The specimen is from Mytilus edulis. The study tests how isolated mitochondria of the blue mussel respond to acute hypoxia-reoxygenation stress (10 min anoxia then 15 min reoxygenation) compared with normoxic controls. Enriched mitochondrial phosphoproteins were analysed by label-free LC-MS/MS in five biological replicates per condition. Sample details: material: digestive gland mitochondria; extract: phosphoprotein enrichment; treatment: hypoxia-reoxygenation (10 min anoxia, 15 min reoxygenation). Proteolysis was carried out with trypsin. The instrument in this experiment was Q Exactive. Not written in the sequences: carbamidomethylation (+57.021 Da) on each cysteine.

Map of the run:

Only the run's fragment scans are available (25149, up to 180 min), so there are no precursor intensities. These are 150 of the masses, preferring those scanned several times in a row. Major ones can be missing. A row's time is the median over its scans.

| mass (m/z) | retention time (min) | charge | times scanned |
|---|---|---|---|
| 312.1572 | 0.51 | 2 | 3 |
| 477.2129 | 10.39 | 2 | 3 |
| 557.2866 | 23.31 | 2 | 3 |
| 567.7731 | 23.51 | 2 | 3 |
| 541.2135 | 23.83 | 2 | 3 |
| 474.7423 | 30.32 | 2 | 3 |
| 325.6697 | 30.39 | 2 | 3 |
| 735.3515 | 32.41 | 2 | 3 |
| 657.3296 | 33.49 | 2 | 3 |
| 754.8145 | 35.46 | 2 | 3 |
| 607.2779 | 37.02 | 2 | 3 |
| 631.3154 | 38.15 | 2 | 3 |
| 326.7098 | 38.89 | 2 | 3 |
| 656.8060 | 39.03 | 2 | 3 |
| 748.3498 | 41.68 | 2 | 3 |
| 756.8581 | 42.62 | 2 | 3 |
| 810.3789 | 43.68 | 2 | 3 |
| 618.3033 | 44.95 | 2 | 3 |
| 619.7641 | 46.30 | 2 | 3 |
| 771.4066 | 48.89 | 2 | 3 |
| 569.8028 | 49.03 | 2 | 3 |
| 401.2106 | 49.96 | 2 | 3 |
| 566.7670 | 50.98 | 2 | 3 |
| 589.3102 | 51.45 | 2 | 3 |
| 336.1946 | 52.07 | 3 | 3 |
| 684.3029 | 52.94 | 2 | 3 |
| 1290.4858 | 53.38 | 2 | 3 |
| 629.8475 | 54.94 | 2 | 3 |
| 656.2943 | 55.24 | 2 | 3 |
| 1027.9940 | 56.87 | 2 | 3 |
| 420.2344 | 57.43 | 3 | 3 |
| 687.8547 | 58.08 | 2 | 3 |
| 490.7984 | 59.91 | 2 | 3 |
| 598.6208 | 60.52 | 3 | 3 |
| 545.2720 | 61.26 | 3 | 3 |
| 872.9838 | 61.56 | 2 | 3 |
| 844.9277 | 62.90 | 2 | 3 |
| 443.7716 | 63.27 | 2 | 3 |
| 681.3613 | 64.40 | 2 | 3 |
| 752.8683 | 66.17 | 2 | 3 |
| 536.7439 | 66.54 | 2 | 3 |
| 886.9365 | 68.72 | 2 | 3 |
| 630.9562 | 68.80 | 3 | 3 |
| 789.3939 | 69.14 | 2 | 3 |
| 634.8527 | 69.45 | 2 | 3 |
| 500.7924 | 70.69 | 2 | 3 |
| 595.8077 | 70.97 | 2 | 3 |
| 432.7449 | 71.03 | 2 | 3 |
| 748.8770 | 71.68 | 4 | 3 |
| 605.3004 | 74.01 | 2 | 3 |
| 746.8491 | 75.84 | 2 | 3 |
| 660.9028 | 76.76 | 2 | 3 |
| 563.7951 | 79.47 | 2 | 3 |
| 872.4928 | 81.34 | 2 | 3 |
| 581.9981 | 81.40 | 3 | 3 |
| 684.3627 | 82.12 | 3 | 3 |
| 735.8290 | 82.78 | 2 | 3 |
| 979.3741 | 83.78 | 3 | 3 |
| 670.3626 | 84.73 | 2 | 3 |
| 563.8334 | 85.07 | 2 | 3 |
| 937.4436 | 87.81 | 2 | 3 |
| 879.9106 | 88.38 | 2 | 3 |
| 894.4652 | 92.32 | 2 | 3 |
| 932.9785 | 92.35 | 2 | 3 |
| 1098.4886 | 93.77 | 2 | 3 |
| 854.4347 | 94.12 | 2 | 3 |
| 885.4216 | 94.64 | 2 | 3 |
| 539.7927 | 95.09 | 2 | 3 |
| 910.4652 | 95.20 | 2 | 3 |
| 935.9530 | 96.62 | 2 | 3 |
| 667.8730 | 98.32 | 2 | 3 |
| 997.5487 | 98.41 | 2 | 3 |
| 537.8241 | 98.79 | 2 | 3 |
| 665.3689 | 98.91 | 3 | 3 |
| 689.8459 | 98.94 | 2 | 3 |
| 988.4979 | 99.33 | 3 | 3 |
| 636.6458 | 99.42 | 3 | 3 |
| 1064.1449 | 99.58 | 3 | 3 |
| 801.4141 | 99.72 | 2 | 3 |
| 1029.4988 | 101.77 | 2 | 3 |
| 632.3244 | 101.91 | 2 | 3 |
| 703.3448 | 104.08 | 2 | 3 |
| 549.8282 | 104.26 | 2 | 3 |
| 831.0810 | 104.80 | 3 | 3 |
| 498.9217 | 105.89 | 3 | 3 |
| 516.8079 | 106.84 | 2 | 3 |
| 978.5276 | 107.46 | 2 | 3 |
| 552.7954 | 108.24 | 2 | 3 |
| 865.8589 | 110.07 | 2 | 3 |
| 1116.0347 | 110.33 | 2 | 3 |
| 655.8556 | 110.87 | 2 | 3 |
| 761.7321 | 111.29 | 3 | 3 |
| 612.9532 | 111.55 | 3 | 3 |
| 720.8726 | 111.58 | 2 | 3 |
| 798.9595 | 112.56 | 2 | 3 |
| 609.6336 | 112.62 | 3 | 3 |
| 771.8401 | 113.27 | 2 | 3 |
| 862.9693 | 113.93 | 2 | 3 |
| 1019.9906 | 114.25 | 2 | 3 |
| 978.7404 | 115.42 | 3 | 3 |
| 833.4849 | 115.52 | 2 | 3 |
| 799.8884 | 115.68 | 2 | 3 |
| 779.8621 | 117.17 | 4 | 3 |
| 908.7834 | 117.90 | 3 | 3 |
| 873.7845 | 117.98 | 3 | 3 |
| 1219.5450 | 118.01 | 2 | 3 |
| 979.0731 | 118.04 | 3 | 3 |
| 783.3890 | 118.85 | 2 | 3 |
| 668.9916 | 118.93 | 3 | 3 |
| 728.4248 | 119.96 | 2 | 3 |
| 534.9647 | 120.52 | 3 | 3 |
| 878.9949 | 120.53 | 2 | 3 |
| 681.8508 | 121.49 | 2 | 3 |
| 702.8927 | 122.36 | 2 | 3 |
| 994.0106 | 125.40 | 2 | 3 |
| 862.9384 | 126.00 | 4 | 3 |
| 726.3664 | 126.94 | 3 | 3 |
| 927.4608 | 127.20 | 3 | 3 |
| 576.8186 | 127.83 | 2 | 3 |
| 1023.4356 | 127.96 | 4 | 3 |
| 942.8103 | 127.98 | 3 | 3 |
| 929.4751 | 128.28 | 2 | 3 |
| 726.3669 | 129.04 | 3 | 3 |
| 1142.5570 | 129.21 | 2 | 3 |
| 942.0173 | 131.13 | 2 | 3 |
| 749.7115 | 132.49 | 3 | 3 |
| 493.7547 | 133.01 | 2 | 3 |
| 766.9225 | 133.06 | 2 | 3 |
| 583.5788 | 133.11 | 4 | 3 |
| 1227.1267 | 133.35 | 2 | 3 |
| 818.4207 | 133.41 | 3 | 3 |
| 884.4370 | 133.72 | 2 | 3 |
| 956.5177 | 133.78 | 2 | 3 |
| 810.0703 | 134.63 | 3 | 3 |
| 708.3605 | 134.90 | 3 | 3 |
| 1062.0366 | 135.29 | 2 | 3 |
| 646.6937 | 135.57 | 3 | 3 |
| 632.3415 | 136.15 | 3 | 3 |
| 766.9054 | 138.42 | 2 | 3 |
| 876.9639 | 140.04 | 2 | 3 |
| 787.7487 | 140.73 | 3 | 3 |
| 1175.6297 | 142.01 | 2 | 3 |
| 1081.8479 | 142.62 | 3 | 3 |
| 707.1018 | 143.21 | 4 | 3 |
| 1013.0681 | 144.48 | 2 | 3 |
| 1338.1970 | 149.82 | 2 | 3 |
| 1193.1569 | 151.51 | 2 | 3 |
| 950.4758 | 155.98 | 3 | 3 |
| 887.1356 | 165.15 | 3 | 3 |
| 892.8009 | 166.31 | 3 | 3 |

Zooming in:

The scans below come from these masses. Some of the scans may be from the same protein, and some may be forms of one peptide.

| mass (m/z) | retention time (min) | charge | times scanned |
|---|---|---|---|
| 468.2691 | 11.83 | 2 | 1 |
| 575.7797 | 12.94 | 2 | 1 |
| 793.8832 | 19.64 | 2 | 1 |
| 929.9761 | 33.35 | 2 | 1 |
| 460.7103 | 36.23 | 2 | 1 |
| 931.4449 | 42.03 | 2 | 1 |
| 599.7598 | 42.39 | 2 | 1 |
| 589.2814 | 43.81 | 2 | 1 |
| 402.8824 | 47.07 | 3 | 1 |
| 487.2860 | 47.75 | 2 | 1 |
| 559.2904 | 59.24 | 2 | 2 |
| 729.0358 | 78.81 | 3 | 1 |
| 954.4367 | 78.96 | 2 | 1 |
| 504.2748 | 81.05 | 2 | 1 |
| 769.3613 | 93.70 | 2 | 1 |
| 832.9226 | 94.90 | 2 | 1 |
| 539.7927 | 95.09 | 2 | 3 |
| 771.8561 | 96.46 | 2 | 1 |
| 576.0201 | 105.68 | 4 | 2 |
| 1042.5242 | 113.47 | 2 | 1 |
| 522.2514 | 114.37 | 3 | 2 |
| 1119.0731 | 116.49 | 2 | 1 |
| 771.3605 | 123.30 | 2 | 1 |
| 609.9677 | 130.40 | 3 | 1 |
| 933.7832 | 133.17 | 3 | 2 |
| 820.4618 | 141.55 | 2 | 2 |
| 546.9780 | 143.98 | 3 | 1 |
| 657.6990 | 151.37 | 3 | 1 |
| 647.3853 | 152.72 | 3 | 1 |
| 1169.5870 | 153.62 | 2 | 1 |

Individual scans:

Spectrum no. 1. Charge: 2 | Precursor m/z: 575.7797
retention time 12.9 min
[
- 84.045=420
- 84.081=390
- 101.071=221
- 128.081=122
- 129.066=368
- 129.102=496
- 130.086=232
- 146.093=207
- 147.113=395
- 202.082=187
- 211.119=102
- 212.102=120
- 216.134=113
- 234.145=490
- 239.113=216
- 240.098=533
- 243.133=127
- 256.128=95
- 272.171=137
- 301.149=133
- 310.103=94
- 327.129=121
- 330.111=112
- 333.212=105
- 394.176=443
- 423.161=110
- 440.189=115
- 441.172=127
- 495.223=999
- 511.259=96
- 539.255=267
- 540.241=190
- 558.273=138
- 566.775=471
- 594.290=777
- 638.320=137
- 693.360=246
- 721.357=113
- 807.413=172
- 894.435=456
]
Best candidate: QQSNVVTCSK
Certainty: 0.99
Could also be: none
From: Inverted formin-2 (MEDL_12791, A0A8S3QS70)
Assigned peaks: 147.113 = y(1), 234.145 = y(2), 394.176 = y(3), 495.223 = y(4), 594.290 = y(5), 693.360 = y(6), 894.435 = y(8), 129.102 = y(1)-18, 130.086 = y(1)-17, 216.134 = y(2)-18, 239.113 = b(2)-18, 240.098 = b(2)-17, 327.129 = b(3)-17, 440.189 = b(4)-18, 441.172 = b(4)-17, 539.255 = b(5)-18, 540.241 = b(5)-17, 638.320 = b(6)-18, 101.071 = a(1), 566.775 = precursor-18^2+, 202.082 = int. SN, 301.149 = int. SNV, 84.045 = imm(Q-17), 84.081 = imm(K-17)

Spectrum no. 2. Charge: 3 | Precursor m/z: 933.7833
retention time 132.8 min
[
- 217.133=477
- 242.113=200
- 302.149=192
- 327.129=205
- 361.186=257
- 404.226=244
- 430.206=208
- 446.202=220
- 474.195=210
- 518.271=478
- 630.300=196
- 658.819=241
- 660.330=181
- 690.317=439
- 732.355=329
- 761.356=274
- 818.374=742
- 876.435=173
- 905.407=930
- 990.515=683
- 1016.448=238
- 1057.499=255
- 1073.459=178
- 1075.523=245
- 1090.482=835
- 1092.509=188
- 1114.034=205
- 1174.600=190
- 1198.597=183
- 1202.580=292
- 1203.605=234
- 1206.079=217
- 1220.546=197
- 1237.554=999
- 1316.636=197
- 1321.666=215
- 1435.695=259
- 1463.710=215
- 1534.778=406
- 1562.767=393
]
Best candidate: unknown

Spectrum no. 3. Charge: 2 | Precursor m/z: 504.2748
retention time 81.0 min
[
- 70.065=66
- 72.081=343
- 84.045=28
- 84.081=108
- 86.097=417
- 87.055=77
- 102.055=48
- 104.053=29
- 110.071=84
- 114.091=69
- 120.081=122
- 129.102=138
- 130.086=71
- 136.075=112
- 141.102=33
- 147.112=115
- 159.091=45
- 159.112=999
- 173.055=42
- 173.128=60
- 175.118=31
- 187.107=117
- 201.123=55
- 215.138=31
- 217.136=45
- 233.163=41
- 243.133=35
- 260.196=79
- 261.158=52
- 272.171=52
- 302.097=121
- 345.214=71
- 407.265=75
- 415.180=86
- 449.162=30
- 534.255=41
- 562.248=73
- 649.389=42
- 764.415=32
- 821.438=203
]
Best candidate: SVGDEIFIK
Certainty: 0.99
Could also be: none
From: Flavin reductase like domain-containing protein (MEDL_34608, A0A8S3SWM5)
Assigned peaks: 147.112 = y(1), 260.196 = y(2), 407.265 = y(3), 649.389 = y(5), 764.415 = y(6), 821.438 = y(7), 187.107 = b(2), 129.102 = y(1)-18, 130.086 = y(1)-17, 159.112 = a(2), 173.055 = int. GD, 215.138 = int. EI-28, 233.163 = int. IF-28, 243.133 = int. EI, 261.158 = int. IF, 302.097 = int. GDE, 415.180 = int. GDEI, 72.081 = imm(V), 84.045 = imm(E-18), 84.081 = imm(K-17), 86.097 = imm(L/I), 102.055 = imm(E), 120.081 = imm(F)

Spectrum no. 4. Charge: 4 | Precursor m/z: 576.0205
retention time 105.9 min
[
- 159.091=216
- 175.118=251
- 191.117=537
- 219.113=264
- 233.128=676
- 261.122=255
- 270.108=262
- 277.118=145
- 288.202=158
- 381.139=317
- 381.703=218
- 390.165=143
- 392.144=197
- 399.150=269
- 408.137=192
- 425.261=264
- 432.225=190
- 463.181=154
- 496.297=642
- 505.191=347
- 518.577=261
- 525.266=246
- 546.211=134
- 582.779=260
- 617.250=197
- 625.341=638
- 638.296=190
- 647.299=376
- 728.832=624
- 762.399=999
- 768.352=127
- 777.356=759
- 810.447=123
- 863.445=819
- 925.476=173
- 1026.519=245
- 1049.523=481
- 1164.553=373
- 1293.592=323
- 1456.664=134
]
Best candidate: AFEDATLPYEDWTHEAHLR
Certainty: 0.99
Could also be: none
From: Flavin reductase like domain-containing protein (MEDL_34608, A0A8S3SWM5)
Assigned peaks: 175.118 = y(1), 288.202 = y(2), 425.261 = y(3), 496.297 = y(4), 625.341 = y(5), 762.399 = y(6), 381.703 = y(6)^2+, 863.445 = y(7), 432.225 = y(7)^2+, 1049.523 = y(8), 525.266 = y(8)^2+, 1164.553 = y(9), 582.779 = y(9)^2+, 1293.592 = y(10), 647.299 = y(10)^2+, 1456.664 = y(11), 728.832 = y(11)^2+, 777.356 = y(12)^2+, 518.577 = y(12)^3+, 219.113 = b(2), 463.181 = b(4), 638.296 = y(10)-18^2+, 768.352 = y(12)-18^2+, 617.250 = b(6)-18, 191.117 = a(2), 233.128 = int. PY-28, 261.122 = int. PY, 277.118 = int. FE, 390.165 = int. PYE, 392.144 = int. FED, 408.137 = int. YED, 505.191 = int. PYED, 159.091 = imm(W)

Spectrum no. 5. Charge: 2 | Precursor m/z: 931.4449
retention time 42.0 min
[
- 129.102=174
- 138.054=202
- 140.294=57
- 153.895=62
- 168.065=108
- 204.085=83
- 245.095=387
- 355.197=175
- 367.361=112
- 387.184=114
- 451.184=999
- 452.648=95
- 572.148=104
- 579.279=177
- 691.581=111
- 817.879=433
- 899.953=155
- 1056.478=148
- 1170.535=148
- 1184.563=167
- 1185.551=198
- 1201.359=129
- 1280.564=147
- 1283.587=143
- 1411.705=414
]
Best candidate: GGLPEKEENSELKPM[Oxidation]TS
Certainty: 0.90
Could also be: none
From: Major facilitator superfamily (MFS) profile domain-containing protein (MEDL_19721, A0A8S3REW9)
Assigned peaks: 451.184 = y(4), 579.279 = y(5), 1280.564 = y(11), 817.879 = y(14)^2+, 1170.535 = b(11), 1411.705 = b(13), 387.184 = y(4)-64, 245.095 = int. PM[Oxidation], 355.197 = int. PEK

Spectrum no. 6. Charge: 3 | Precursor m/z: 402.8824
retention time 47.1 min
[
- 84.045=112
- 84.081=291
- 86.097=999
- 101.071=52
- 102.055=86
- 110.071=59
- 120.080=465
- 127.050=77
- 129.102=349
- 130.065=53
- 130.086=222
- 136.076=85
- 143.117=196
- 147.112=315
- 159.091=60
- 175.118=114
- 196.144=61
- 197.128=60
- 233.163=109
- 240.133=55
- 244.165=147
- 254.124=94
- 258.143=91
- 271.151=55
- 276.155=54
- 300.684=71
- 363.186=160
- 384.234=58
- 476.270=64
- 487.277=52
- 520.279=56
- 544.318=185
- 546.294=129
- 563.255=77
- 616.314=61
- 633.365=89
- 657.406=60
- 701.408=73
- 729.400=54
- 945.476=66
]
Best candidate: no confident match

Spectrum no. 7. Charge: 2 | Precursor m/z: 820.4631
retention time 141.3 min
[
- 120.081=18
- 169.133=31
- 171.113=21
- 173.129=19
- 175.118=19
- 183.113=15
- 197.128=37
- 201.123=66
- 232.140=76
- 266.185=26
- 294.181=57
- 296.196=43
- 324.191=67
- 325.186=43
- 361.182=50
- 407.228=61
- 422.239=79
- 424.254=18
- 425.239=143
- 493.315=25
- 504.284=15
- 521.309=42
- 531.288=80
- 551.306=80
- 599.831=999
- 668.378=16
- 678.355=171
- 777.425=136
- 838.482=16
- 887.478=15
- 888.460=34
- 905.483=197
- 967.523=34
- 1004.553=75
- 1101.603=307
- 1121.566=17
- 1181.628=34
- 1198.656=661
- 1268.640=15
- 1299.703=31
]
Best candidate: QLVTPPVQVFGIEGR
Certainty: 0.99
Could also be: none
From: Oligomycin sensitivity conferral protein (MEDL_12134, A0A8S3QNZ0)
Assigned peaks: 175.118 = y(1), 232.140 = y(2), 361.182 = y(3), 531.288 = y(5), 678.355 = y(6), 777.425 = y(7), 905.483 = y(8), 1004.553 = y(9), 1101.603 = y(10), 551.306 = y(10)^2+, 1198.656 = y(11), 599.831 = y(11)^2+, 1299.703 = y(12), 887.478 = y(8)-18, 888.460 = y(8)-17, 1181.628 = y(11)-17, 324.191 = b(3)-17, 424.254 = b(4)-18, 425.239 = b(4)-17, 521.309 = b(5)-18, 169.133 = int. PV-28, 171.113 = int. GI, 173.129 = int. VT-28, 183.113 = int. VT-18, 197.128 = int. PV, 201.123 = int. VT, 294.181 = int. PPV, 325.186 = int. PVQ, 422.239 = int. PPVQ, 668.378 = int. PPVQVF, 120.081 = imm(F)

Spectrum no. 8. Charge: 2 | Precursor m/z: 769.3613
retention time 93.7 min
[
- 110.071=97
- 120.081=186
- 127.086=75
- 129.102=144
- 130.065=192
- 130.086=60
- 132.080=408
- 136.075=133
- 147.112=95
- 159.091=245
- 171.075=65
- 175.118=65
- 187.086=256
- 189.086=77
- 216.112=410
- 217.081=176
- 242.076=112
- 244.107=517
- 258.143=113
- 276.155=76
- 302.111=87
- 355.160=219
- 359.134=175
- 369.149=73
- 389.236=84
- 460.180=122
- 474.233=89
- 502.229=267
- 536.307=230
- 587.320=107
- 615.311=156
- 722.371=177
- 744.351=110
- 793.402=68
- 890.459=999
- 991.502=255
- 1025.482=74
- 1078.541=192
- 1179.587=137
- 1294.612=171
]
Best candidate: GWDTSTPAGEFIEK
Certainty: 0.99
Could also be: none
From: Oxaloacetate tautomerase FAHD1, mitochondrial (MEDL_37561, A0A8S3T1B3)
Assigned peaks: 147.112 = y(1), 276.155 = y(2), 389.236 = y(3), 536.307 = y(4), 722.371 = y(6), 793.402 = y(7), 890.459 = y(8), 991.502 = y(9), 1078.541 = y(10), 1179.587 = y(11), 1294.612 = y(12), 244.107 = b(2), 359.134 = b(3), 460.180 = b(4), 129.102 = y(1)-18, 130.086 = y(1)-17, 258.143 = y(2)-18, 216.112 = a(2), 171.075 = int. TS-18, 189.086 = int. TS, 217.081 = int. DT, 302.111 = int. WD, 355.160 = int. PAGE, 502.229 = int. PAGEF, 615.311 = int. PAGEFI, 120.081 = imm(F), 159.091 = imm(W)

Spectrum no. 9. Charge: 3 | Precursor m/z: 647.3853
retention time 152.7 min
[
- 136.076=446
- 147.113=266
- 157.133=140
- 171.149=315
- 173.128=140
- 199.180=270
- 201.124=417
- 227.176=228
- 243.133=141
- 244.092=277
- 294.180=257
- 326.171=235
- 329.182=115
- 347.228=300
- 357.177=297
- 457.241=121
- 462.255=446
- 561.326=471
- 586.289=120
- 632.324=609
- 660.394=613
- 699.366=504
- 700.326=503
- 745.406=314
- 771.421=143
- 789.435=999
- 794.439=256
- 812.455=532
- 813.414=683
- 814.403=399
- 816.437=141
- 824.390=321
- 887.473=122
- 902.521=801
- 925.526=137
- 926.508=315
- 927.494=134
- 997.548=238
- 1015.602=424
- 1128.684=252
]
Best candidate: VTQLADALLLLEVVDSIK
Certainty: 0.99
Could also be: none
From: Inverted formin-2 (MEDL_12791, A0A8S3QS70)
Assigned peaks: 147.113 = y(1), 347.228 = y(3), 462.255 = y(4), 561.326 = y(5), 660.394 = y(6), 789.435 = y(7), 902.521 = y(8), 1015.602 = y(9), 1128.684 = y(10), 201.124 = b(2), 329.182 = b(3), 699.366 = b(7), 812.455 = b(8), 925.526 = b(9), 771.421 = y(7)-18, 794.439 = b(8)-18, 173.128 = a(2), 199.180 = int. LL-28, 227.176 = int. LL, 243.133 = int. LE

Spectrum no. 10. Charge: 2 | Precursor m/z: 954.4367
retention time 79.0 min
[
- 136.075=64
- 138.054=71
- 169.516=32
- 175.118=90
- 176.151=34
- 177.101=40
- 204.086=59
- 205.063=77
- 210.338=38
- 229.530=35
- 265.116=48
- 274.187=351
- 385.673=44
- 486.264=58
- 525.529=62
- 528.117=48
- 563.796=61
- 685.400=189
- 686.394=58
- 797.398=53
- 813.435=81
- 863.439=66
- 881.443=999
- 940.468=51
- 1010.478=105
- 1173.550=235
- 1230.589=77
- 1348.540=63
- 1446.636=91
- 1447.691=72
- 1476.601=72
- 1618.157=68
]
Best candidate: GFTGVDSAYEPPSNPDVR
Certainty: 0.90
Could also be: none
From: adenylyl-sulfate kinase (MEDL_27156, A0A8S3RY14)
Assigned peaks: 175.118 = y(1), 274.187 = y(2), 486.264 = y(4), 881.443 = y(8), 1010.478 = y(9), 1173.550 = y(10), 1446.636 = y(13), 863.439 = y(8)-18, 177.101 = a(2), 136.075 = imm(Y)

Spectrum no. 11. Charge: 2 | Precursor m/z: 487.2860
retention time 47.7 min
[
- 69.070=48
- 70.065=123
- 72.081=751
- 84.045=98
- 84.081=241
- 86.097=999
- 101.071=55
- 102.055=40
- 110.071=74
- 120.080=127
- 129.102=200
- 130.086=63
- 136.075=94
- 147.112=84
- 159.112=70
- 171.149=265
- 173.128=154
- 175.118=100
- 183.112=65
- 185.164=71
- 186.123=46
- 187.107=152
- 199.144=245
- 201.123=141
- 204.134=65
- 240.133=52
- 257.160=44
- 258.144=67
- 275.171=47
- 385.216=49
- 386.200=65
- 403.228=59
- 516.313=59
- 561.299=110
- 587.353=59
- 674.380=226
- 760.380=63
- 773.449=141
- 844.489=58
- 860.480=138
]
Best candidate: ISVSALQQK
Certainty: 0.99
Could also be: none
From: FLNA (MEDL_9784, A0A8S3QI84)
Assigned peaks: 147.112 = y(1), 275.171 = y(2), 403.228 = y(3), 516.313 = y(4), 587.353 = y(5), 674.380 = y(6), 773.449 = y(7), 860.480 = y(8), 201.123 = b(2), 129.102 = y(1)-18, 130.086 = y(1)-17, 257.160 = y(2)-18, 258.144 = y(2)-17, 385.216 = y(3)-18, 386.200 = y(3)-17, 183.112 = b(2)-18, 173.128 = a(2), 159.112 = int. SV-28, 187.107 = int. SV, 72.081 = imm(V), 84.045 = imm(Q-17), 84.081 = imm(K-17), 86.097 = imm(L/I), 101.071 = imm(Q)

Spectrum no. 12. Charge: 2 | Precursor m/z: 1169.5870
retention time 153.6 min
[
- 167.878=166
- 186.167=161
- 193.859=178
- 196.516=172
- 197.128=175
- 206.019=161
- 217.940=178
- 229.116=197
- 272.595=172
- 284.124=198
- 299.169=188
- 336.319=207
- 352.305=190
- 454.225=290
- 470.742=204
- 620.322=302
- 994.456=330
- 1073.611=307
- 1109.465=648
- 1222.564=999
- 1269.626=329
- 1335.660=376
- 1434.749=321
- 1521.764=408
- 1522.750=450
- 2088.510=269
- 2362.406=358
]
Best candidate: GFLEAEGLSVLLDCVDTLSSGR
Certainty: 0.60
Could also be: something unlisted (confidence 0.40)
From: Inverted formin-2 (MEDL_12791, A0A8S3QS70), if the peptide is right
Assigned peaks: 994.456 = y(9), 1222.564 = y(11), 1335.660 = y(12), 1434.749 = y(13), 1521.764 = y(14)

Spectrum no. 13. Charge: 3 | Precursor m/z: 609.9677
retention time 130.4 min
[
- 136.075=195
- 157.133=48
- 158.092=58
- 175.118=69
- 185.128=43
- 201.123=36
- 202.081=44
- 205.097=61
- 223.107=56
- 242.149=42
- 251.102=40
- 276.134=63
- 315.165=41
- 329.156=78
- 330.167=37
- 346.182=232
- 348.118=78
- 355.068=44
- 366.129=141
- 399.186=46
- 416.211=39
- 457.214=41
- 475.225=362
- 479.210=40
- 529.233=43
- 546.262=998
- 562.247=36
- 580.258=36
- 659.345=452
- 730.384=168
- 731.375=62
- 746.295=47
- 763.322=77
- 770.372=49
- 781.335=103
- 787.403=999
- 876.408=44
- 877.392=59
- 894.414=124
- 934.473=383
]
Best candidate: YSDLTSNLFGALAENGR
Certainty: 0.99
Could also be: none
From: Oligomycin sensitivity conferral protein (MEDL_12134, A0A8S3QNZ0)
Assigned peaks: 175.118 = y(1), 346.182 = y(3), 475.225 = y(4), 546.262 = y(5), 659.345 = y(6), 730.384 = y(7), 787.403 = y(8), 934.473 = y(9), 251.102 = b(2), 366.129 = b(3), 479.210 = b(4), 580.258 = b(5), 781.335 = b(7), 894.414 = b(8), 158.092 = y(1)-17, 329.156 = y(3)-17, 457.214 = y(4)-18, 529.233 = y(5)-17, 770.372 = y(8)-17, 348.118 = b(3)-18, 562.247 = b(5)-18, 763.322 = b(7)-18, 876.408 = b(8)-18, 877.392 = b(8)-17, 223.107 = a(2), 157.133 = int. AL-28, 185.128 = int. AL, 202.081 = int. SN, 205.097 = int. FG, 242.149 = int. GAL, 276.134 = int. FGA, 315.165 = int. SNL, 330.167 = int. DLT, 416.211 = int. LTSN, 136.075 = imm(Y)

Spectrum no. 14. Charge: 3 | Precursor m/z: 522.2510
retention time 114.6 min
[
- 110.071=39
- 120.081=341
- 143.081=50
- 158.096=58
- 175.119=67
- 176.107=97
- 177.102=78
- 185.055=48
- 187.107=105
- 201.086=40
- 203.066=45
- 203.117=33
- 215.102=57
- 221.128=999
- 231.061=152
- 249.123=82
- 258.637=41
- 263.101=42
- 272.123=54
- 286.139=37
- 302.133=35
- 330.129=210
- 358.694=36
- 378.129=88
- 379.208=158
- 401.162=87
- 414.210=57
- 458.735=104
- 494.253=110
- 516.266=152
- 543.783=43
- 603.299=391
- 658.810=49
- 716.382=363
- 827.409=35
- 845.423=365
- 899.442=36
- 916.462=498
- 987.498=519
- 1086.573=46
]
Best candidate: TFDDVAAELSHGFR
Certainty: 0.99
Could also be: none
From: Major facilitator superfamily (MFS) profile domain-containing protein (MEDL_19721, A0A8S3REW9)
Assigned peaks: 175.119 = y(1), 379.208 = y(3), 516.266 = y(4), 258.637 = y(4)^2+, 603.299 = y(5), 716.382 = y(6), 358.694 = y(6)^2+, 845.423 = y(7), 916.462 = y(8), 458.735 = y(8)^2+, 987.498 = y(9), 494.253 = y(9)^2+, 1086.573 = y(10), 543.783 = y(10)^2+, 658.810 = y(12)^2+, 249.123 = b(2), 827.409 = y(7)-18, 414.210 = y(7)-18^2+, 899.442 = y(8)-17, 221.128 = a(2), 143.081 = int. AA, 187.107 = int. DV-28, 201.086 = int. AE, 203.066 = int. DD-28, 215.102 = int. DV, 231.061 = int. DD, 263.101 = int. FD, 272.123 = int. AAE, 286.139 = int. DVA, 330.129 = int. DDV, 378.129 = int. FDD, 401.162 = int. DDVA, 110.071 = imm(H), 120.081 = imm(F)

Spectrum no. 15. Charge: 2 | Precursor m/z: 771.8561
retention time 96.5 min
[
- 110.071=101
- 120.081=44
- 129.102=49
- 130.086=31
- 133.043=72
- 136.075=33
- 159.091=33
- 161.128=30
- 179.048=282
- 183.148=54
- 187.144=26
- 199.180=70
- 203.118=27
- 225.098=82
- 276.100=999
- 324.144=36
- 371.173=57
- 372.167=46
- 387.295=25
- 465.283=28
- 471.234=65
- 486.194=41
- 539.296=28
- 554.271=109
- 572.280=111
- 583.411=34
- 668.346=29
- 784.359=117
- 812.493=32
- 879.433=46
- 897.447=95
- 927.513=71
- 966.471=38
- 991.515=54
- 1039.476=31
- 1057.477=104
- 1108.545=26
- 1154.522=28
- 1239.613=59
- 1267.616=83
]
Best candidate: HSFVTPDICPLPC
Certainty: 0.99
Could also be: none
From: Flavin reductase like domain-containing protein (MEDL_34608, A0A8S3SWM5)
Assigned peaks: 179.048 = y(1), 276.100 = y(2), 225.098 = b(2), 372.167 = b(3), 471.234 = b(4), 572.280 = b(5), 784.359 = b(7), 897.447 = b(8), 1057.477 = b(9), 1154.522 = b(10), 1267.616 = b(11), 371.173 = y(3)-18, 554.271 = b(5)-18, 879.433 = b(8)-18, 1039.476 = b(9)-18, 1239.613 = a(11), 110.071 = imm(H), 120.081 = imm(F), 133.043 = imm(C(cam))

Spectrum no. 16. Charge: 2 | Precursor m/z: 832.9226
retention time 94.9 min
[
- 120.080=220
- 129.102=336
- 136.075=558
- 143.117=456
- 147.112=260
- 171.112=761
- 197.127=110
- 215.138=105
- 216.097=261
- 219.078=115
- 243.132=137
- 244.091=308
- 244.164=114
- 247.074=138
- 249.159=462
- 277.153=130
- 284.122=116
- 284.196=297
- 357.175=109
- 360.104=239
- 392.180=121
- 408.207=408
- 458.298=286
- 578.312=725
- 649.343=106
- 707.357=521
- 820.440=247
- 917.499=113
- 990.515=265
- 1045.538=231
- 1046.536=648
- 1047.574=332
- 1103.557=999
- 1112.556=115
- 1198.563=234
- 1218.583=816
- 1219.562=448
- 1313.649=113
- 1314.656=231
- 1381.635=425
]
Best candidate: AVLYDGPELEGLSSSK
Certainty: 0.99
Could also be: none
From: TIR domain-containing protein (MEDL_49704, A0A8S3U3Y6)
Assigned peaks: 147.112 = y(1), 408.207 = y(4), 578.312 = y(6), 707.357 = y(7), 820.440 = y(8), 1046.536 = y(10), 1103.557 = y(11), 1218.583 = y(12), 1381.635 = y(13), 171.112 = b(2), 284.196 = b(3), 129.102 = y(1)-18, 143.117 = a(2), 215.138 = int. EL-28, 243.132 = int. EL, 249.159 = int. LY-28, 277.153 = int. LY, 284.122 = int. GPE, 392.180 = int. LYD, 136.075 = imm(Y)

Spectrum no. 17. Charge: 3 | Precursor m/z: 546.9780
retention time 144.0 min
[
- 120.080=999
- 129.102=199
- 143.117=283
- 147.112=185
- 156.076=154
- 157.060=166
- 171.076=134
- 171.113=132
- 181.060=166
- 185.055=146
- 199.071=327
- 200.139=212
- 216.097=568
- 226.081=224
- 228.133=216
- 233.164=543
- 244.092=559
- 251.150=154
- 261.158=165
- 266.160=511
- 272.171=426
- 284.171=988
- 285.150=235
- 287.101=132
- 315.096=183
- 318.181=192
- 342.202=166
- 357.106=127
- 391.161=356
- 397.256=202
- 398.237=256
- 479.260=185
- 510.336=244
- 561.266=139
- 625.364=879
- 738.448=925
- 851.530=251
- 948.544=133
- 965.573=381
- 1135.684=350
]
Best candidate: NEFIGLNLLDLIHK
Certainty: 0.99
Could also be: none
From: Inverted formin-2 (MEDL_12791, A0A8S3QS70)
Assigned peaks: 147.112 = y(1), 284.171 = y(2), 397.256 = y(3), 510.336 = y(4), 625.364 = y(5), 738.448 = y(6), 851.530 = y(7), 965.573 = y(8), 1135.684 = y(10), 244.092 = b(2), 391.161 = b(3), 561.266 = b(5), 129.102 = y(1)-18, 266.160 = y(2)-18, 948.544 = y(8)-17, 226.081 = b(2)-18, 216.097 = a(2), 143.117 = int. IG-28, 171.113 = int. IG, 200.139 = int. LN-28, 228.133 = int. LN, 233.164 = int. FI-28, 251.150 = int. IH, 261.158 = int. FI, 318.181 = int. FIG, 342.202 = int. LLD, 398.237 = int. IGLN, 479.260 = int. DLIH, 120.080 = imm(F)

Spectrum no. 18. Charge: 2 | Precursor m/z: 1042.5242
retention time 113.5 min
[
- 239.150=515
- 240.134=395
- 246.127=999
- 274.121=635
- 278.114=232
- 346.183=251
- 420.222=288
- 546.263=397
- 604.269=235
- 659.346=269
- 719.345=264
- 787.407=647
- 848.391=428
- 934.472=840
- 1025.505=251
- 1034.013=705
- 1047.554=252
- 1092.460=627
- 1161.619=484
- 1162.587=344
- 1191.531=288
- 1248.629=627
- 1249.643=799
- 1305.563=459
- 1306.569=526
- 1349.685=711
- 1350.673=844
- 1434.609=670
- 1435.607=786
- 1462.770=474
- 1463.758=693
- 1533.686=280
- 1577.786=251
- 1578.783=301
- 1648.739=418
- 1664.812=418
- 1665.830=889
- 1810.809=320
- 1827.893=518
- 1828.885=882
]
Against scan 13, the neutral mass is about 256.15 Da heavier. Recurring here: scan 13's y(3), y(5), y(6), y(8) and y(9).
Best candidate: QKYSDLTSNLFGALAENGR
Certainty: 0.99
Could also be: none
From: Oligomycin sensitivity conferral protein (MEDL_12134, A0A8S3QNZ0)
Assigned peaks: 346.183 = y(3), 546.263 = y(5), 659.346 = y(6), 787.407 = y(8), 934.472 = y(9), 1047.554 = y(10), 1161.619 = y(11), 1248.629 = y(12), 1349.685 = y(13), 1462.770 = y(14), 1577.786 = y(15), 1664.812 = y(16), 1827.893 = y(17), 420.222 = b(3), 239.150 = b(2)-18, 240.134 = b(2)-17, 604.269 = b(5)-18, 1034.013 = precursor-17^2+, 1578.783 = y(15) M+1, 1828.885 = y(17) M+1

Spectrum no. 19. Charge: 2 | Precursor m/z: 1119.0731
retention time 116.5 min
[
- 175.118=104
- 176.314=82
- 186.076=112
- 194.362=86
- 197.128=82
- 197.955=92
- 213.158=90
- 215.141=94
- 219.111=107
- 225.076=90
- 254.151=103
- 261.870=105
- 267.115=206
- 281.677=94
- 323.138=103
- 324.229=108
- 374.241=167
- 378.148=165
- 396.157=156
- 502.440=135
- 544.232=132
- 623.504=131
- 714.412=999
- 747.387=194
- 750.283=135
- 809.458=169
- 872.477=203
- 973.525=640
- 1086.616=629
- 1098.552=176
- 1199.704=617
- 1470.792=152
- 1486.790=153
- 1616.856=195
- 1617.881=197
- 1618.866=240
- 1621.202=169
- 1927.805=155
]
Best candidate: YMTLEEGDVILTGTPSGVGGLK
Certainty: 0.90
Could also be: none
From: Oxaloacetate tautomerase FAHD1, mitochondrial (MEDL_37561, A0A8S3T1B3)
Assigned peaks: 374.241 = y(4), 714.412 = y(8), 872.477 = y(10), 973.525 = y(11), 1086.616 = y(12), 1199.704 = y(13), 1470.792 = y(16), 396.157 = b(3), 378.148 = b(3)-18, 267.115 = a(2), 213.158 = int. VI

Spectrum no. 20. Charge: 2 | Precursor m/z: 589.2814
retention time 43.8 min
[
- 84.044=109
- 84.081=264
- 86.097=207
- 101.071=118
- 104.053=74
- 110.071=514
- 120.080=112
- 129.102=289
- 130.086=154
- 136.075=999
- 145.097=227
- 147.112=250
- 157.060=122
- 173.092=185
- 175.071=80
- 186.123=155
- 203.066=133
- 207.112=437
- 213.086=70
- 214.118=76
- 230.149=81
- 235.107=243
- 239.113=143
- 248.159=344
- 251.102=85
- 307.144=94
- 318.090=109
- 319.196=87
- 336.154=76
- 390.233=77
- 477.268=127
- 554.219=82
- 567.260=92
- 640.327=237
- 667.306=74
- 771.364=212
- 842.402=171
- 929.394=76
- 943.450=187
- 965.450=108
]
Best candidate: YATAMYSAATK
Certainty: 0.99
Could also be: none
From: Oligomycin sensitivity conferral protein (MEDL_12134, A0A8S3QNZ0)
Assigned peaks: 147.112 = y(1), 248.159 = y(2), 319.196 = y(3), 390.233 = y(4), 477.268 = y(5), 640.327 = y(6), 771.364 = y(7), 842.402 = y(8), 943.450 = y(9), 235.107 = b(2), 336.154 = b(3), 129.102 = y(1)-18, 130.086 = y(1)-17, 230.149 = y(2)-18, 207.112 = a(2), 145.097 = int. AT-28, 173.092 = int. AT, 251.102 = int. YS, 84.081 = imm(K-17), 104.053 = imm(M), 136.075 = imm(Y)

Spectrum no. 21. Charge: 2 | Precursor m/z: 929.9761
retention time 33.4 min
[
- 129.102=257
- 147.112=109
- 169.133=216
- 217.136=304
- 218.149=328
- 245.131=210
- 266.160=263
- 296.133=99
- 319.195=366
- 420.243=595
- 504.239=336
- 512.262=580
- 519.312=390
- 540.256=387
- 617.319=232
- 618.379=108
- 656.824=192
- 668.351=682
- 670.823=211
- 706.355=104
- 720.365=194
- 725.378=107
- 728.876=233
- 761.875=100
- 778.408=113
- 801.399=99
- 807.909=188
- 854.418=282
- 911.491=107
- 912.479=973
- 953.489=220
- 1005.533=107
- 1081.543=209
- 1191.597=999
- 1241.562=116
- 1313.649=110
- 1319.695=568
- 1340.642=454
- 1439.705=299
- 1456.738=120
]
Best candidate: IMSAHKGEVQCVVTTAK
Certainty: 0.99
Could also be: none
From: Oligomycin sensitivity conferral protein (MEDL_12134, A0A8S3QNZ0)
Assigned peaks: 147.112 = y(1), 218.149 = y(2), 319.195 = y(3), 420.243 = y(4), 519.312 = y(5), 618.379 = y(6), 778.408 = y(7), 1005.533 = y(9), 1191.597 = y(11), 1319.695 = y(12), 1456.738 = y(13), 728.876 = y(13)^2+, 807.909 = y(15)^2+, 245.131 = b(2), 540.256 = b(5), 668.351 = b(6), 725.378 = b(7), 854.418 = b(8), 953.489 = b(9), 1081.543 = b(10), 1241.562 = b(11), 1340.642 = b(12), 670.823 = b(12)^2+, 1439.705 = b(13), 720.365 = b(13)^2+, 129.102 = y(1)-18, 761.875 = b(14)-18^2+, 217.136 = a(2), 512.262 = a(5), 266.160 = int. HK, 296.133 = int. SAH

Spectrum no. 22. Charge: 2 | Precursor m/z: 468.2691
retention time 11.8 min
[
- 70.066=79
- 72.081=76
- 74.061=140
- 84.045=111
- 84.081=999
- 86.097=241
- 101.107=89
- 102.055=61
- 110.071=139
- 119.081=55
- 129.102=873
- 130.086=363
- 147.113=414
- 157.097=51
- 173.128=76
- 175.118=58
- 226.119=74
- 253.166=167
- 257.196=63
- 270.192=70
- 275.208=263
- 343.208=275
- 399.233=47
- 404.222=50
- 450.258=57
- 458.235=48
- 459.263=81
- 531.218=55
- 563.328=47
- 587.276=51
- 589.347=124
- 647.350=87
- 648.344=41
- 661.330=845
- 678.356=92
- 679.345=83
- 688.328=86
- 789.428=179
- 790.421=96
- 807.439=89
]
Best candidate: IREFDKK
Certainty: 0.50
Could also be: something unlisted (confidence 0.50)
From: ATPeF0F6 (MEDL_19909, A0A8S3R897), if the peptide is right
Assigned peaks: 147.113 = y(1), 275.208 = y(2), 270.192 = b(2), 399.233 = b(3), 661.330 = b(5), 789.428 = b(6), 129.102 = y(1)-18, 130.086 = y(1)-17, 257.196 = y(2)-18, 253.166 = b(2)-17, 459.263 = precursor-18^2+, 84.045 = imm(E-18), 84.081 = imm(K-17), 86.097 = imm(L/I), 101.107 = imm(K), 102.055 = imm(E)

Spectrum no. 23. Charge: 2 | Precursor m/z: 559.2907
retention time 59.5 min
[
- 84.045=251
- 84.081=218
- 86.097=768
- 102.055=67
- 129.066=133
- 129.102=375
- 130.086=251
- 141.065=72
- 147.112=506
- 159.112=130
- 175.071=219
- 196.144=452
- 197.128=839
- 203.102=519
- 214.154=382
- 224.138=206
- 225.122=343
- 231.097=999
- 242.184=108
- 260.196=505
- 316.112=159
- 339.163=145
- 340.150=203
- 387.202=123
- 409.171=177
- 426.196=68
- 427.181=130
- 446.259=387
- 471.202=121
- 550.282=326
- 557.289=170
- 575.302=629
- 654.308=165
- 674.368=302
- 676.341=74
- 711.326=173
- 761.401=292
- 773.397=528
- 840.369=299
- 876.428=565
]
Best candidate: QLDSVEGELK
Certainty: 0.99
Could also be: none
From: Oligomycin sensitivity conferral protein (MEDL_12134, A0A8S3QNZ0)
Assigned peaks: 147.112 = y(1), 260.196 = y(2), 446.259 = y(4), 575.302 = y(5), 674.368 = y(6), 761.401 = y(7), 876.428 = y(8), 129.102 = y(1)-18, 130.086 = y(1)-17, 242.184 = y(2)-18, 557.289 = y(5)-18, 224.138 = b(2)-18, 225.122 = b(2)-17, 339.163 = b(3)-18, 340.150 = b(3)-17, 426.196 = b(4)-18, 427.181 = b(4)-17, 654.308 = b(6)-18, 711.326 = b(7)-18, 840.369 = b(8)-18, 214.154 = a(2), 550.282 = precursor-18^2+, 316.112 = int. EGE, 84.045 = imm(E-18), 84.081 = imm(K-17), 86.097 = imm(L/I), 102.055 = imm(E)

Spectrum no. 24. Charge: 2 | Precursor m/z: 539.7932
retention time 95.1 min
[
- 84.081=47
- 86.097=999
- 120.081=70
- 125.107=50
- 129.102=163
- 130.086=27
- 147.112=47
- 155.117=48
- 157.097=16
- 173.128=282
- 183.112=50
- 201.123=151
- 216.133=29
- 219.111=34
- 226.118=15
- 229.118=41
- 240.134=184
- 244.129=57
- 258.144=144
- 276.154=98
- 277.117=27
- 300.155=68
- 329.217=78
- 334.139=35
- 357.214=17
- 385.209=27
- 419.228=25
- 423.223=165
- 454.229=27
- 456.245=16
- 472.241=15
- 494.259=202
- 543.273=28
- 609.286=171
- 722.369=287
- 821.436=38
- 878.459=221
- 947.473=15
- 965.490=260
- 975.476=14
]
Best candidate: LSGVLDAFEK
Certainty: 0.99
Could also be: none
From: Oligomycin sensitivity conferral protein (MEDL_12134, A0A8S3QNZ0)
Assigned peaks: 147.112 = y(1), 276.154 = y(2), 423.223 = y(3), 494.259 = y(4), 609.286 = y(5), 722.369 = y(6), 821.436 = y(7), 878.459 = y(8), 965.490 = y(9), 201.123 = b(2), 258.144 = b(3), 357.214 = b(4), 129.102 = y(1)-18, 130.086 = y(1)-17, 947.473 = y(9)-18, 183.112 = b(2)-18, 240.134 = b(3)-18, 173.128 = a(2), 329.217 = a(4), 157.097 = int. GV, 219.111 = int. AF, 226.118 = int. SGV-18, 229.118 = int. LD, 244.129 = int. SGV, 277.117 = int. FE, 300.155 = int. LDA, 334.139 = int. DAF, 385.209 = int. GVLD, 84.081 = imm(K-17), 86.097 = imm(L/I), 120.081 = imm(F)

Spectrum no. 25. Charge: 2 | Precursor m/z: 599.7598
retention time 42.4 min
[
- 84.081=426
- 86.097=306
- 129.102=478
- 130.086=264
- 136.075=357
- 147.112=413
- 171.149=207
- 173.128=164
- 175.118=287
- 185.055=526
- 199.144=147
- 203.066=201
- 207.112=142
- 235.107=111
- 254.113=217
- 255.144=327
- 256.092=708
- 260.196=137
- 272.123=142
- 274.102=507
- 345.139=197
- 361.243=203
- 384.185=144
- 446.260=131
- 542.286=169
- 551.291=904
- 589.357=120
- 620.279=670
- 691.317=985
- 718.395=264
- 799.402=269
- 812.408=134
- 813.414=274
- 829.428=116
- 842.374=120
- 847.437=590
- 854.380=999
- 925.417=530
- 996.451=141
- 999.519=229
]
Best candidate: DSAAYAGCVER
Certainty: 0.99
Could also be: none
From: COLEC12 (MEDL_1134, A0A8S3PNY6)
Assigned peaks: 175.118 = y(1), 620.279 = y(5), 691.317 = y(6), 854.380 = y(7), 925.417 = y(8), 996.451 = y(9), 203.066 = b(2), 274.102 = b(3), 345.139 = b(4), 185.055 = b(2)-18, 256.092 = b(3)-18, 207.112 = int. AY-28, 235.107 = int. AY, 136.075 = imm(Y)

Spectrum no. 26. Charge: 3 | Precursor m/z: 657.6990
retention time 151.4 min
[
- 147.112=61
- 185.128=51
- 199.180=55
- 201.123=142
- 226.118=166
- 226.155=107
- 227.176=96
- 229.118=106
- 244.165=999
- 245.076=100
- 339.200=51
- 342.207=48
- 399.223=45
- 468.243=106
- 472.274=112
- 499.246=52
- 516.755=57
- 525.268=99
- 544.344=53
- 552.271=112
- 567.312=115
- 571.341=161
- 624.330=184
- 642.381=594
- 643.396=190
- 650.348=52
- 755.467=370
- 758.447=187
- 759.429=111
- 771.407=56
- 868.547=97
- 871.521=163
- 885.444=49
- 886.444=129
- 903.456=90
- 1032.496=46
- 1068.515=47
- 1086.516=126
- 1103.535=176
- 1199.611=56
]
Best candidate: QGLKDVFDEALIAVLDPK
Certainty: 0.99
Could also be: none
From: CDC42 (MEDL_1716, A0A8S3PQX7)
Assigned peaks: 147.112 = y(1), 244.165 = y(2), 472.274 = y(4), 571.341 = y(5), 642.381 = y(6), 755.467 = y(7), 868.547 = y(8), 903.456 = b(8), 1032.496 = b(9), 516.755 = b(9)^2+, 1103.535 = b(10), 552.271 = b(10)^2+, 226.155 = y(2)-18, 525.268 = b(5)-17, 624.330 = b(6)-17, 771.407 = b(7)-17, 885.444 = b(8)-18, 1086.516 = b(10)-17, 185.128 = int. AL, 199.180 = int. LI-28, 201.123 = int. LD-28, 227.176 = int. LI, 229.118 = int. LD, 245.076 = int. DE, 399.223 = int. AVLD

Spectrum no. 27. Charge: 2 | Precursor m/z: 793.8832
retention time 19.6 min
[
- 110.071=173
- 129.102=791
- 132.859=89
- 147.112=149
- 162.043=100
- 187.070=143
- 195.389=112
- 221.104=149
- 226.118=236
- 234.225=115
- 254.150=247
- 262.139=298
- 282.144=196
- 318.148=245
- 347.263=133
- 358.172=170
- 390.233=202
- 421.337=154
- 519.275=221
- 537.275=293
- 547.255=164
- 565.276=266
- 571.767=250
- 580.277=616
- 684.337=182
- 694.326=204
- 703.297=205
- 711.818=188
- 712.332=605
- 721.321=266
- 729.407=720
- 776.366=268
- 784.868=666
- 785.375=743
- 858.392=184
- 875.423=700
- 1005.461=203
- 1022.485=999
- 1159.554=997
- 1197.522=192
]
Best candidate: EGIQHFNEQNKDK
Certainty: 0.99
Could also be: none
From: Flavin reductase like domain-containing protein (MEDL_34608, A0A8S3SWM5)
Assigned peaks: 147.112 = y(1), 262.139 = y(2), 390.233 = y(3), 875.423 = y(7), 1022.485 = y(8), 1159.554 = y(9), 580.277 = y(9)^2+, 187.070 = b(2), 565.276 = b(5), 712.332 = b(6), 1197.522 = b(10), 129.102 = y(1)-18, 858.392 = y(7)-17, 1005.461 = y(8)-17, 571.767 = y(9)-17^2+, 282.144 = b(3)-18, 547.255 = b(5)-18, 694.326 = b(6)-18, 711.818 = b(12)-18^2+, 537.275 = a(5), 784.868 = precursor-18^2+, 785.375 = precursor-17^2+, 358.172 = int. NKD, 110.071 = imm(H)

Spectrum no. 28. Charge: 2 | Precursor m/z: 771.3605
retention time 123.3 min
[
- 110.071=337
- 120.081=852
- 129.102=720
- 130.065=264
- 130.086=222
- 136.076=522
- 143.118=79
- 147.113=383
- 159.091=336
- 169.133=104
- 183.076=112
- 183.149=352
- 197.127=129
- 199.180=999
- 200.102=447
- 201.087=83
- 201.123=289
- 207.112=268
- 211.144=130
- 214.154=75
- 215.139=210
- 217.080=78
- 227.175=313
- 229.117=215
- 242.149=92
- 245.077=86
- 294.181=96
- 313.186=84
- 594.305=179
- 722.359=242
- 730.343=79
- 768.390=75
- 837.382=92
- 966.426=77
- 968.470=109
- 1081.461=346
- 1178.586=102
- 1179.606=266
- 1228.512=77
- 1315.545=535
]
Best candidate: ILSFDEDQNWFK
Certainty: 0.90
Could also be: none
From: GRB2 (MEDL_58172, A0A8S3UQK7)
Assigned peaks: 147.113 = y(1), 294.181 = y(2), 594.305 = y(4), 722.359 = y(5), 837.382 = y(6), 966.426 = y(7), 1081.461 = y(8), 1228.512 = y(9), 1315.545 = y(10), 227.175 = b(2), 129.102 = y(1)-18, 130.086 = y(1)-17, 199.180 = a(2), 201.123 = int. LS, 217.080 = int. DE-28, 245.077 = int. DE, 120.081 = imm(F), 159.091 = imm(W)

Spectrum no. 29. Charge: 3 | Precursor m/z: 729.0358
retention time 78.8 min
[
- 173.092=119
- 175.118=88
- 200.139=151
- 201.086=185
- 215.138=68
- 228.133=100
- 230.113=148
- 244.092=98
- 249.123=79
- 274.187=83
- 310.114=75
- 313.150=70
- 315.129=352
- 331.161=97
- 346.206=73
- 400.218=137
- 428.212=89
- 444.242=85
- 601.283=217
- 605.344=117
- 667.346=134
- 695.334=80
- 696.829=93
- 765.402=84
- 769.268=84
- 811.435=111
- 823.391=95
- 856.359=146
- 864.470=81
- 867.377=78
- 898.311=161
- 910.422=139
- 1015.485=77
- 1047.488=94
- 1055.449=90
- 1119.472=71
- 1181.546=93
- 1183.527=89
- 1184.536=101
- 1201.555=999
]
Best candidate: AENILTTQIPGHSQFSDAQK
Certainty: 0.90
Could also be: none
From: Uncharacterized protein (MEDL_57122, A0A8S3UMH7)
Assigned peaks: 346.206 = y(3), 695.334 = y(6), 823.391 = y(7), 910.422 = y(8), 1047.488 = y(9), 1201.555 = y(11), 601.283 = y(11)^2+, 201.086 = b(2), 315.129 = b(3), 428.212 = b(4), 1184.536 = y(11)-17, 173.092 = a(2), 400.218 = a(4), 200.139 = int. NI-28, 215.138 = int. LT, 228.133 = int. NI, 230.113 = int. TQ, 244.092 = int. EN, 313.150 = int. TTQ-18, 331.161 = int. TTQ, 444.242 = int. LTTQ

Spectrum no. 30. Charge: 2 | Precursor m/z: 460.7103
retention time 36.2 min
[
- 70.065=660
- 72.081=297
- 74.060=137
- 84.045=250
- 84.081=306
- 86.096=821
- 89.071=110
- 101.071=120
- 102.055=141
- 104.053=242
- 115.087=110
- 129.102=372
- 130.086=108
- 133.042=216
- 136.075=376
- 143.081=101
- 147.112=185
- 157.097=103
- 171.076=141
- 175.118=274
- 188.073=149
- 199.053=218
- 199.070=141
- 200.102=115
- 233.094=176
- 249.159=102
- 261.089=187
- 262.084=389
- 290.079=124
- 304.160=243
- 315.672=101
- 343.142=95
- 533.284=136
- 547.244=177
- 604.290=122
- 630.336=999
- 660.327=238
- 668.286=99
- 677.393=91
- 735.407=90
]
Best candidate: MELAGDER
Certainty: 0.55
Could also be: something unlisted (confidence 0.45)
From: PIGT (MEDL_54960, A0A8S3UGY5), if the peptide is right
Assigned peaks: 175.118 = y(1), 304.160 = y(2), 547.244 = y(5), 660.327 = y(6), 261.089 = b(2), 233.094 = a(2), 84.045 = imm(E-18), 86.096 = imm(L/I), 102.055 = imm(E), 104.053 = imm(M)

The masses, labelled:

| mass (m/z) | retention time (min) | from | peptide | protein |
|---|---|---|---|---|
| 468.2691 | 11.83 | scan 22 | IREFDKK (uncertain) | ATPeF0F6 (A0A8S3R897), if the peptide is right |
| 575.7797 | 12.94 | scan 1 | QQSNVVTCSK | Inverted formin-2 (A0A8S3QS70) |
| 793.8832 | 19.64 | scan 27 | EGIQHFNEQNKDK | Flavin reductase like domain-containing protein (A0A8S3SWM5) |
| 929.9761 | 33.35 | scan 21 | IMSAHKGEVQCVVTTAK | Oligomycin sensitivity conferral protein (A0A8S3QNZ0) |
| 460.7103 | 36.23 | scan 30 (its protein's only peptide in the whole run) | MELAGDER (uncertain) | PIGT (A0A8S3UGY5), if the peptide is right (rests on one peptide) |
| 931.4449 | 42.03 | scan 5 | GGLPEKEENSELKPM[Oxidation]TS | Major facilitator superfamily (MFS) profile domain-containing protein (A0A8S3REW9) |
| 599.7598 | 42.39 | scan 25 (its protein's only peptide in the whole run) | DSAAYAGCVER | COLEC12 (A0A8S3PNY6) (rests on one peptide) |
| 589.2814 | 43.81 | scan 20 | YATAMYSAATK | Oligomycin sensitivity conferral protein (A0A8S3QNZ0) |
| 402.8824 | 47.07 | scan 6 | unassigned | - |
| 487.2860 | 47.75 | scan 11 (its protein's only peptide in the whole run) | ISVSALQQK | FLNA (A0A8S3QI84) (rests on one peptide) |
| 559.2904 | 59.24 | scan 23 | QLDSVEGELK | Oligomycin sensitivity conferral protein (A0A8S3QNZ0) |
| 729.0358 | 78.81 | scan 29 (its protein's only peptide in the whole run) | AENILTTQIPGHSQFSDAQK | Uncharacterized protein (A0A8S3UMH7) (rests on one peptide) |
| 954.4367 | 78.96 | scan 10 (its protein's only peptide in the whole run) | GFTGVDSAYEPPSNPDVR | adenylyl-sulfate kinase (A0A8S3RY14) (rests on one peptide) |
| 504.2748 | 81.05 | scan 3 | SVGDEIFIK | Flavin reductase like domain-containing protein (A0A8S3SWM5) |
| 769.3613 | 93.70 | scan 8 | GWDTSTPAGEFIEK | Oxaloacetate tautomerase FAHD1, mitochondrial (A0A8S3T1B3) |
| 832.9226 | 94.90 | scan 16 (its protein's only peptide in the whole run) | AVLYDGPELEGLSSSK | TIR domain-containing protein (A0A8S3U3Y6) (rests on one peptide) |
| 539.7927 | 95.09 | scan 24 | LSGVLDAFEK | Oligomycin sensitivity conferral protein (A0A8S3QNZ0) |
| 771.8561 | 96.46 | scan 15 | HSFVTPDICPLPC | Flavin reductase like domain-containing protein (A0A8S3SWM5) |
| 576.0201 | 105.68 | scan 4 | AFEDATLPYEDWTHEAHLR | Flavin reductase like domain-containing protein (A0A8S3SWM5) |
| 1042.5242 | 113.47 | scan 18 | QKYSDLTSNLFGALAENGR | Oligomycin sensitivity conferral protein (A0A8S3QNZ0) |
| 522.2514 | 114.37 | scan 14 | TFDDVAAELSHGFR | Major facilitator superfamily (MFS) profile domain-containing protein (A0A8S3REW9) |
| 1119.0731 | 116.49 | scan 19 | YMTLEEGDVILTGTPSGVGGLK | Oxaloacetate tautomerase FAHD1, mitochondrial (A0A8S3T1B3) |
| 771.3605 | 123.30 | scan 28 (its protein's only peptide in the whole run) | ILSFDEDQNWFK | GRB2 (A0A8S3UQK7) (rests on one peptide) |
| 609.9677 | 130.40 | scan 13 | YSDLTSNLFGALAENGR | Oligomycin sensitivity conferral protein (A0A8S3QNZ0) |
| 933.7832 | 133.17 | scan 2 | unassigned | - |
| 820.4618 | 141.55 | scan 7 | QLVTPPVQVFGIEGR | Oligomycin sensitivity conferral protein (A0A8S3QNZ0) |
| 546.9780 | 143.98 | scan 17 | NEFIGLNLLDLIHK | Inverted formin-2 (A0A8S3QS70) |
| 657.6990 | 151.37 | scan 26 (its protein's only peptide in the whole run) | QGLKDVFDEALIAVLDPK | CDC42 (A0A8S3PQX7) (rests on one peptide) |
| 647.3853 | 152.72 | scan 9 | VTQLADALLLLEVVDSIK | Inverted formin-2 (A0A8S3QS70) |
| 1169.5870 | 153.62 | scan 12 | GFLEAEGLSVLLDCVDTLSSGR (uncertain) | Inverted formin-2 (A0A8S3QS70), if the peptide is right |

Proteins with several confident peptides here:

- Scans 1, 9 and 17: 3 peptides of Inverted formin-2 (MEDL_12791, A0A8S3QS70). These scans cover residues 102-119, 232-245 and 360-369 of its 974 residues. Scan 12 may belong here too.
- Scans 3, 4, 15 and 27: 4 peptides of Flavin reductase like domain-containing protein (MEDL_34608, A0A8S3SWM5). These scans cover residues 277-304, 324-336 and 397-409 of its 409 residues.
- Scans 5 and 14: 2 peptides of Major facilitator superfamily (MFS) profile domain-containing protein (MEDL_19721, A0A8S3REW9). These scans cover residues 515-528 and 534-550 of its 550 residues.
- Scans 7, 13, 18, 20, 21, 23 and 24: 7 peptides of Oligomycin sensitivity conferral protein (MEDL_12134, A0A8S3QNZ0). These scans cover residues 21-46, 49-58, 95-113 and 117-143 of its 209 residues.
- Scans 8 and 19: 2 peptides of Oxaloacetate tautomerase FAHD1, mitochondrial (MEDL_37561, A0A8S3T1B3). These scans cover residues 120-133 and 175-196 of its 218 residues.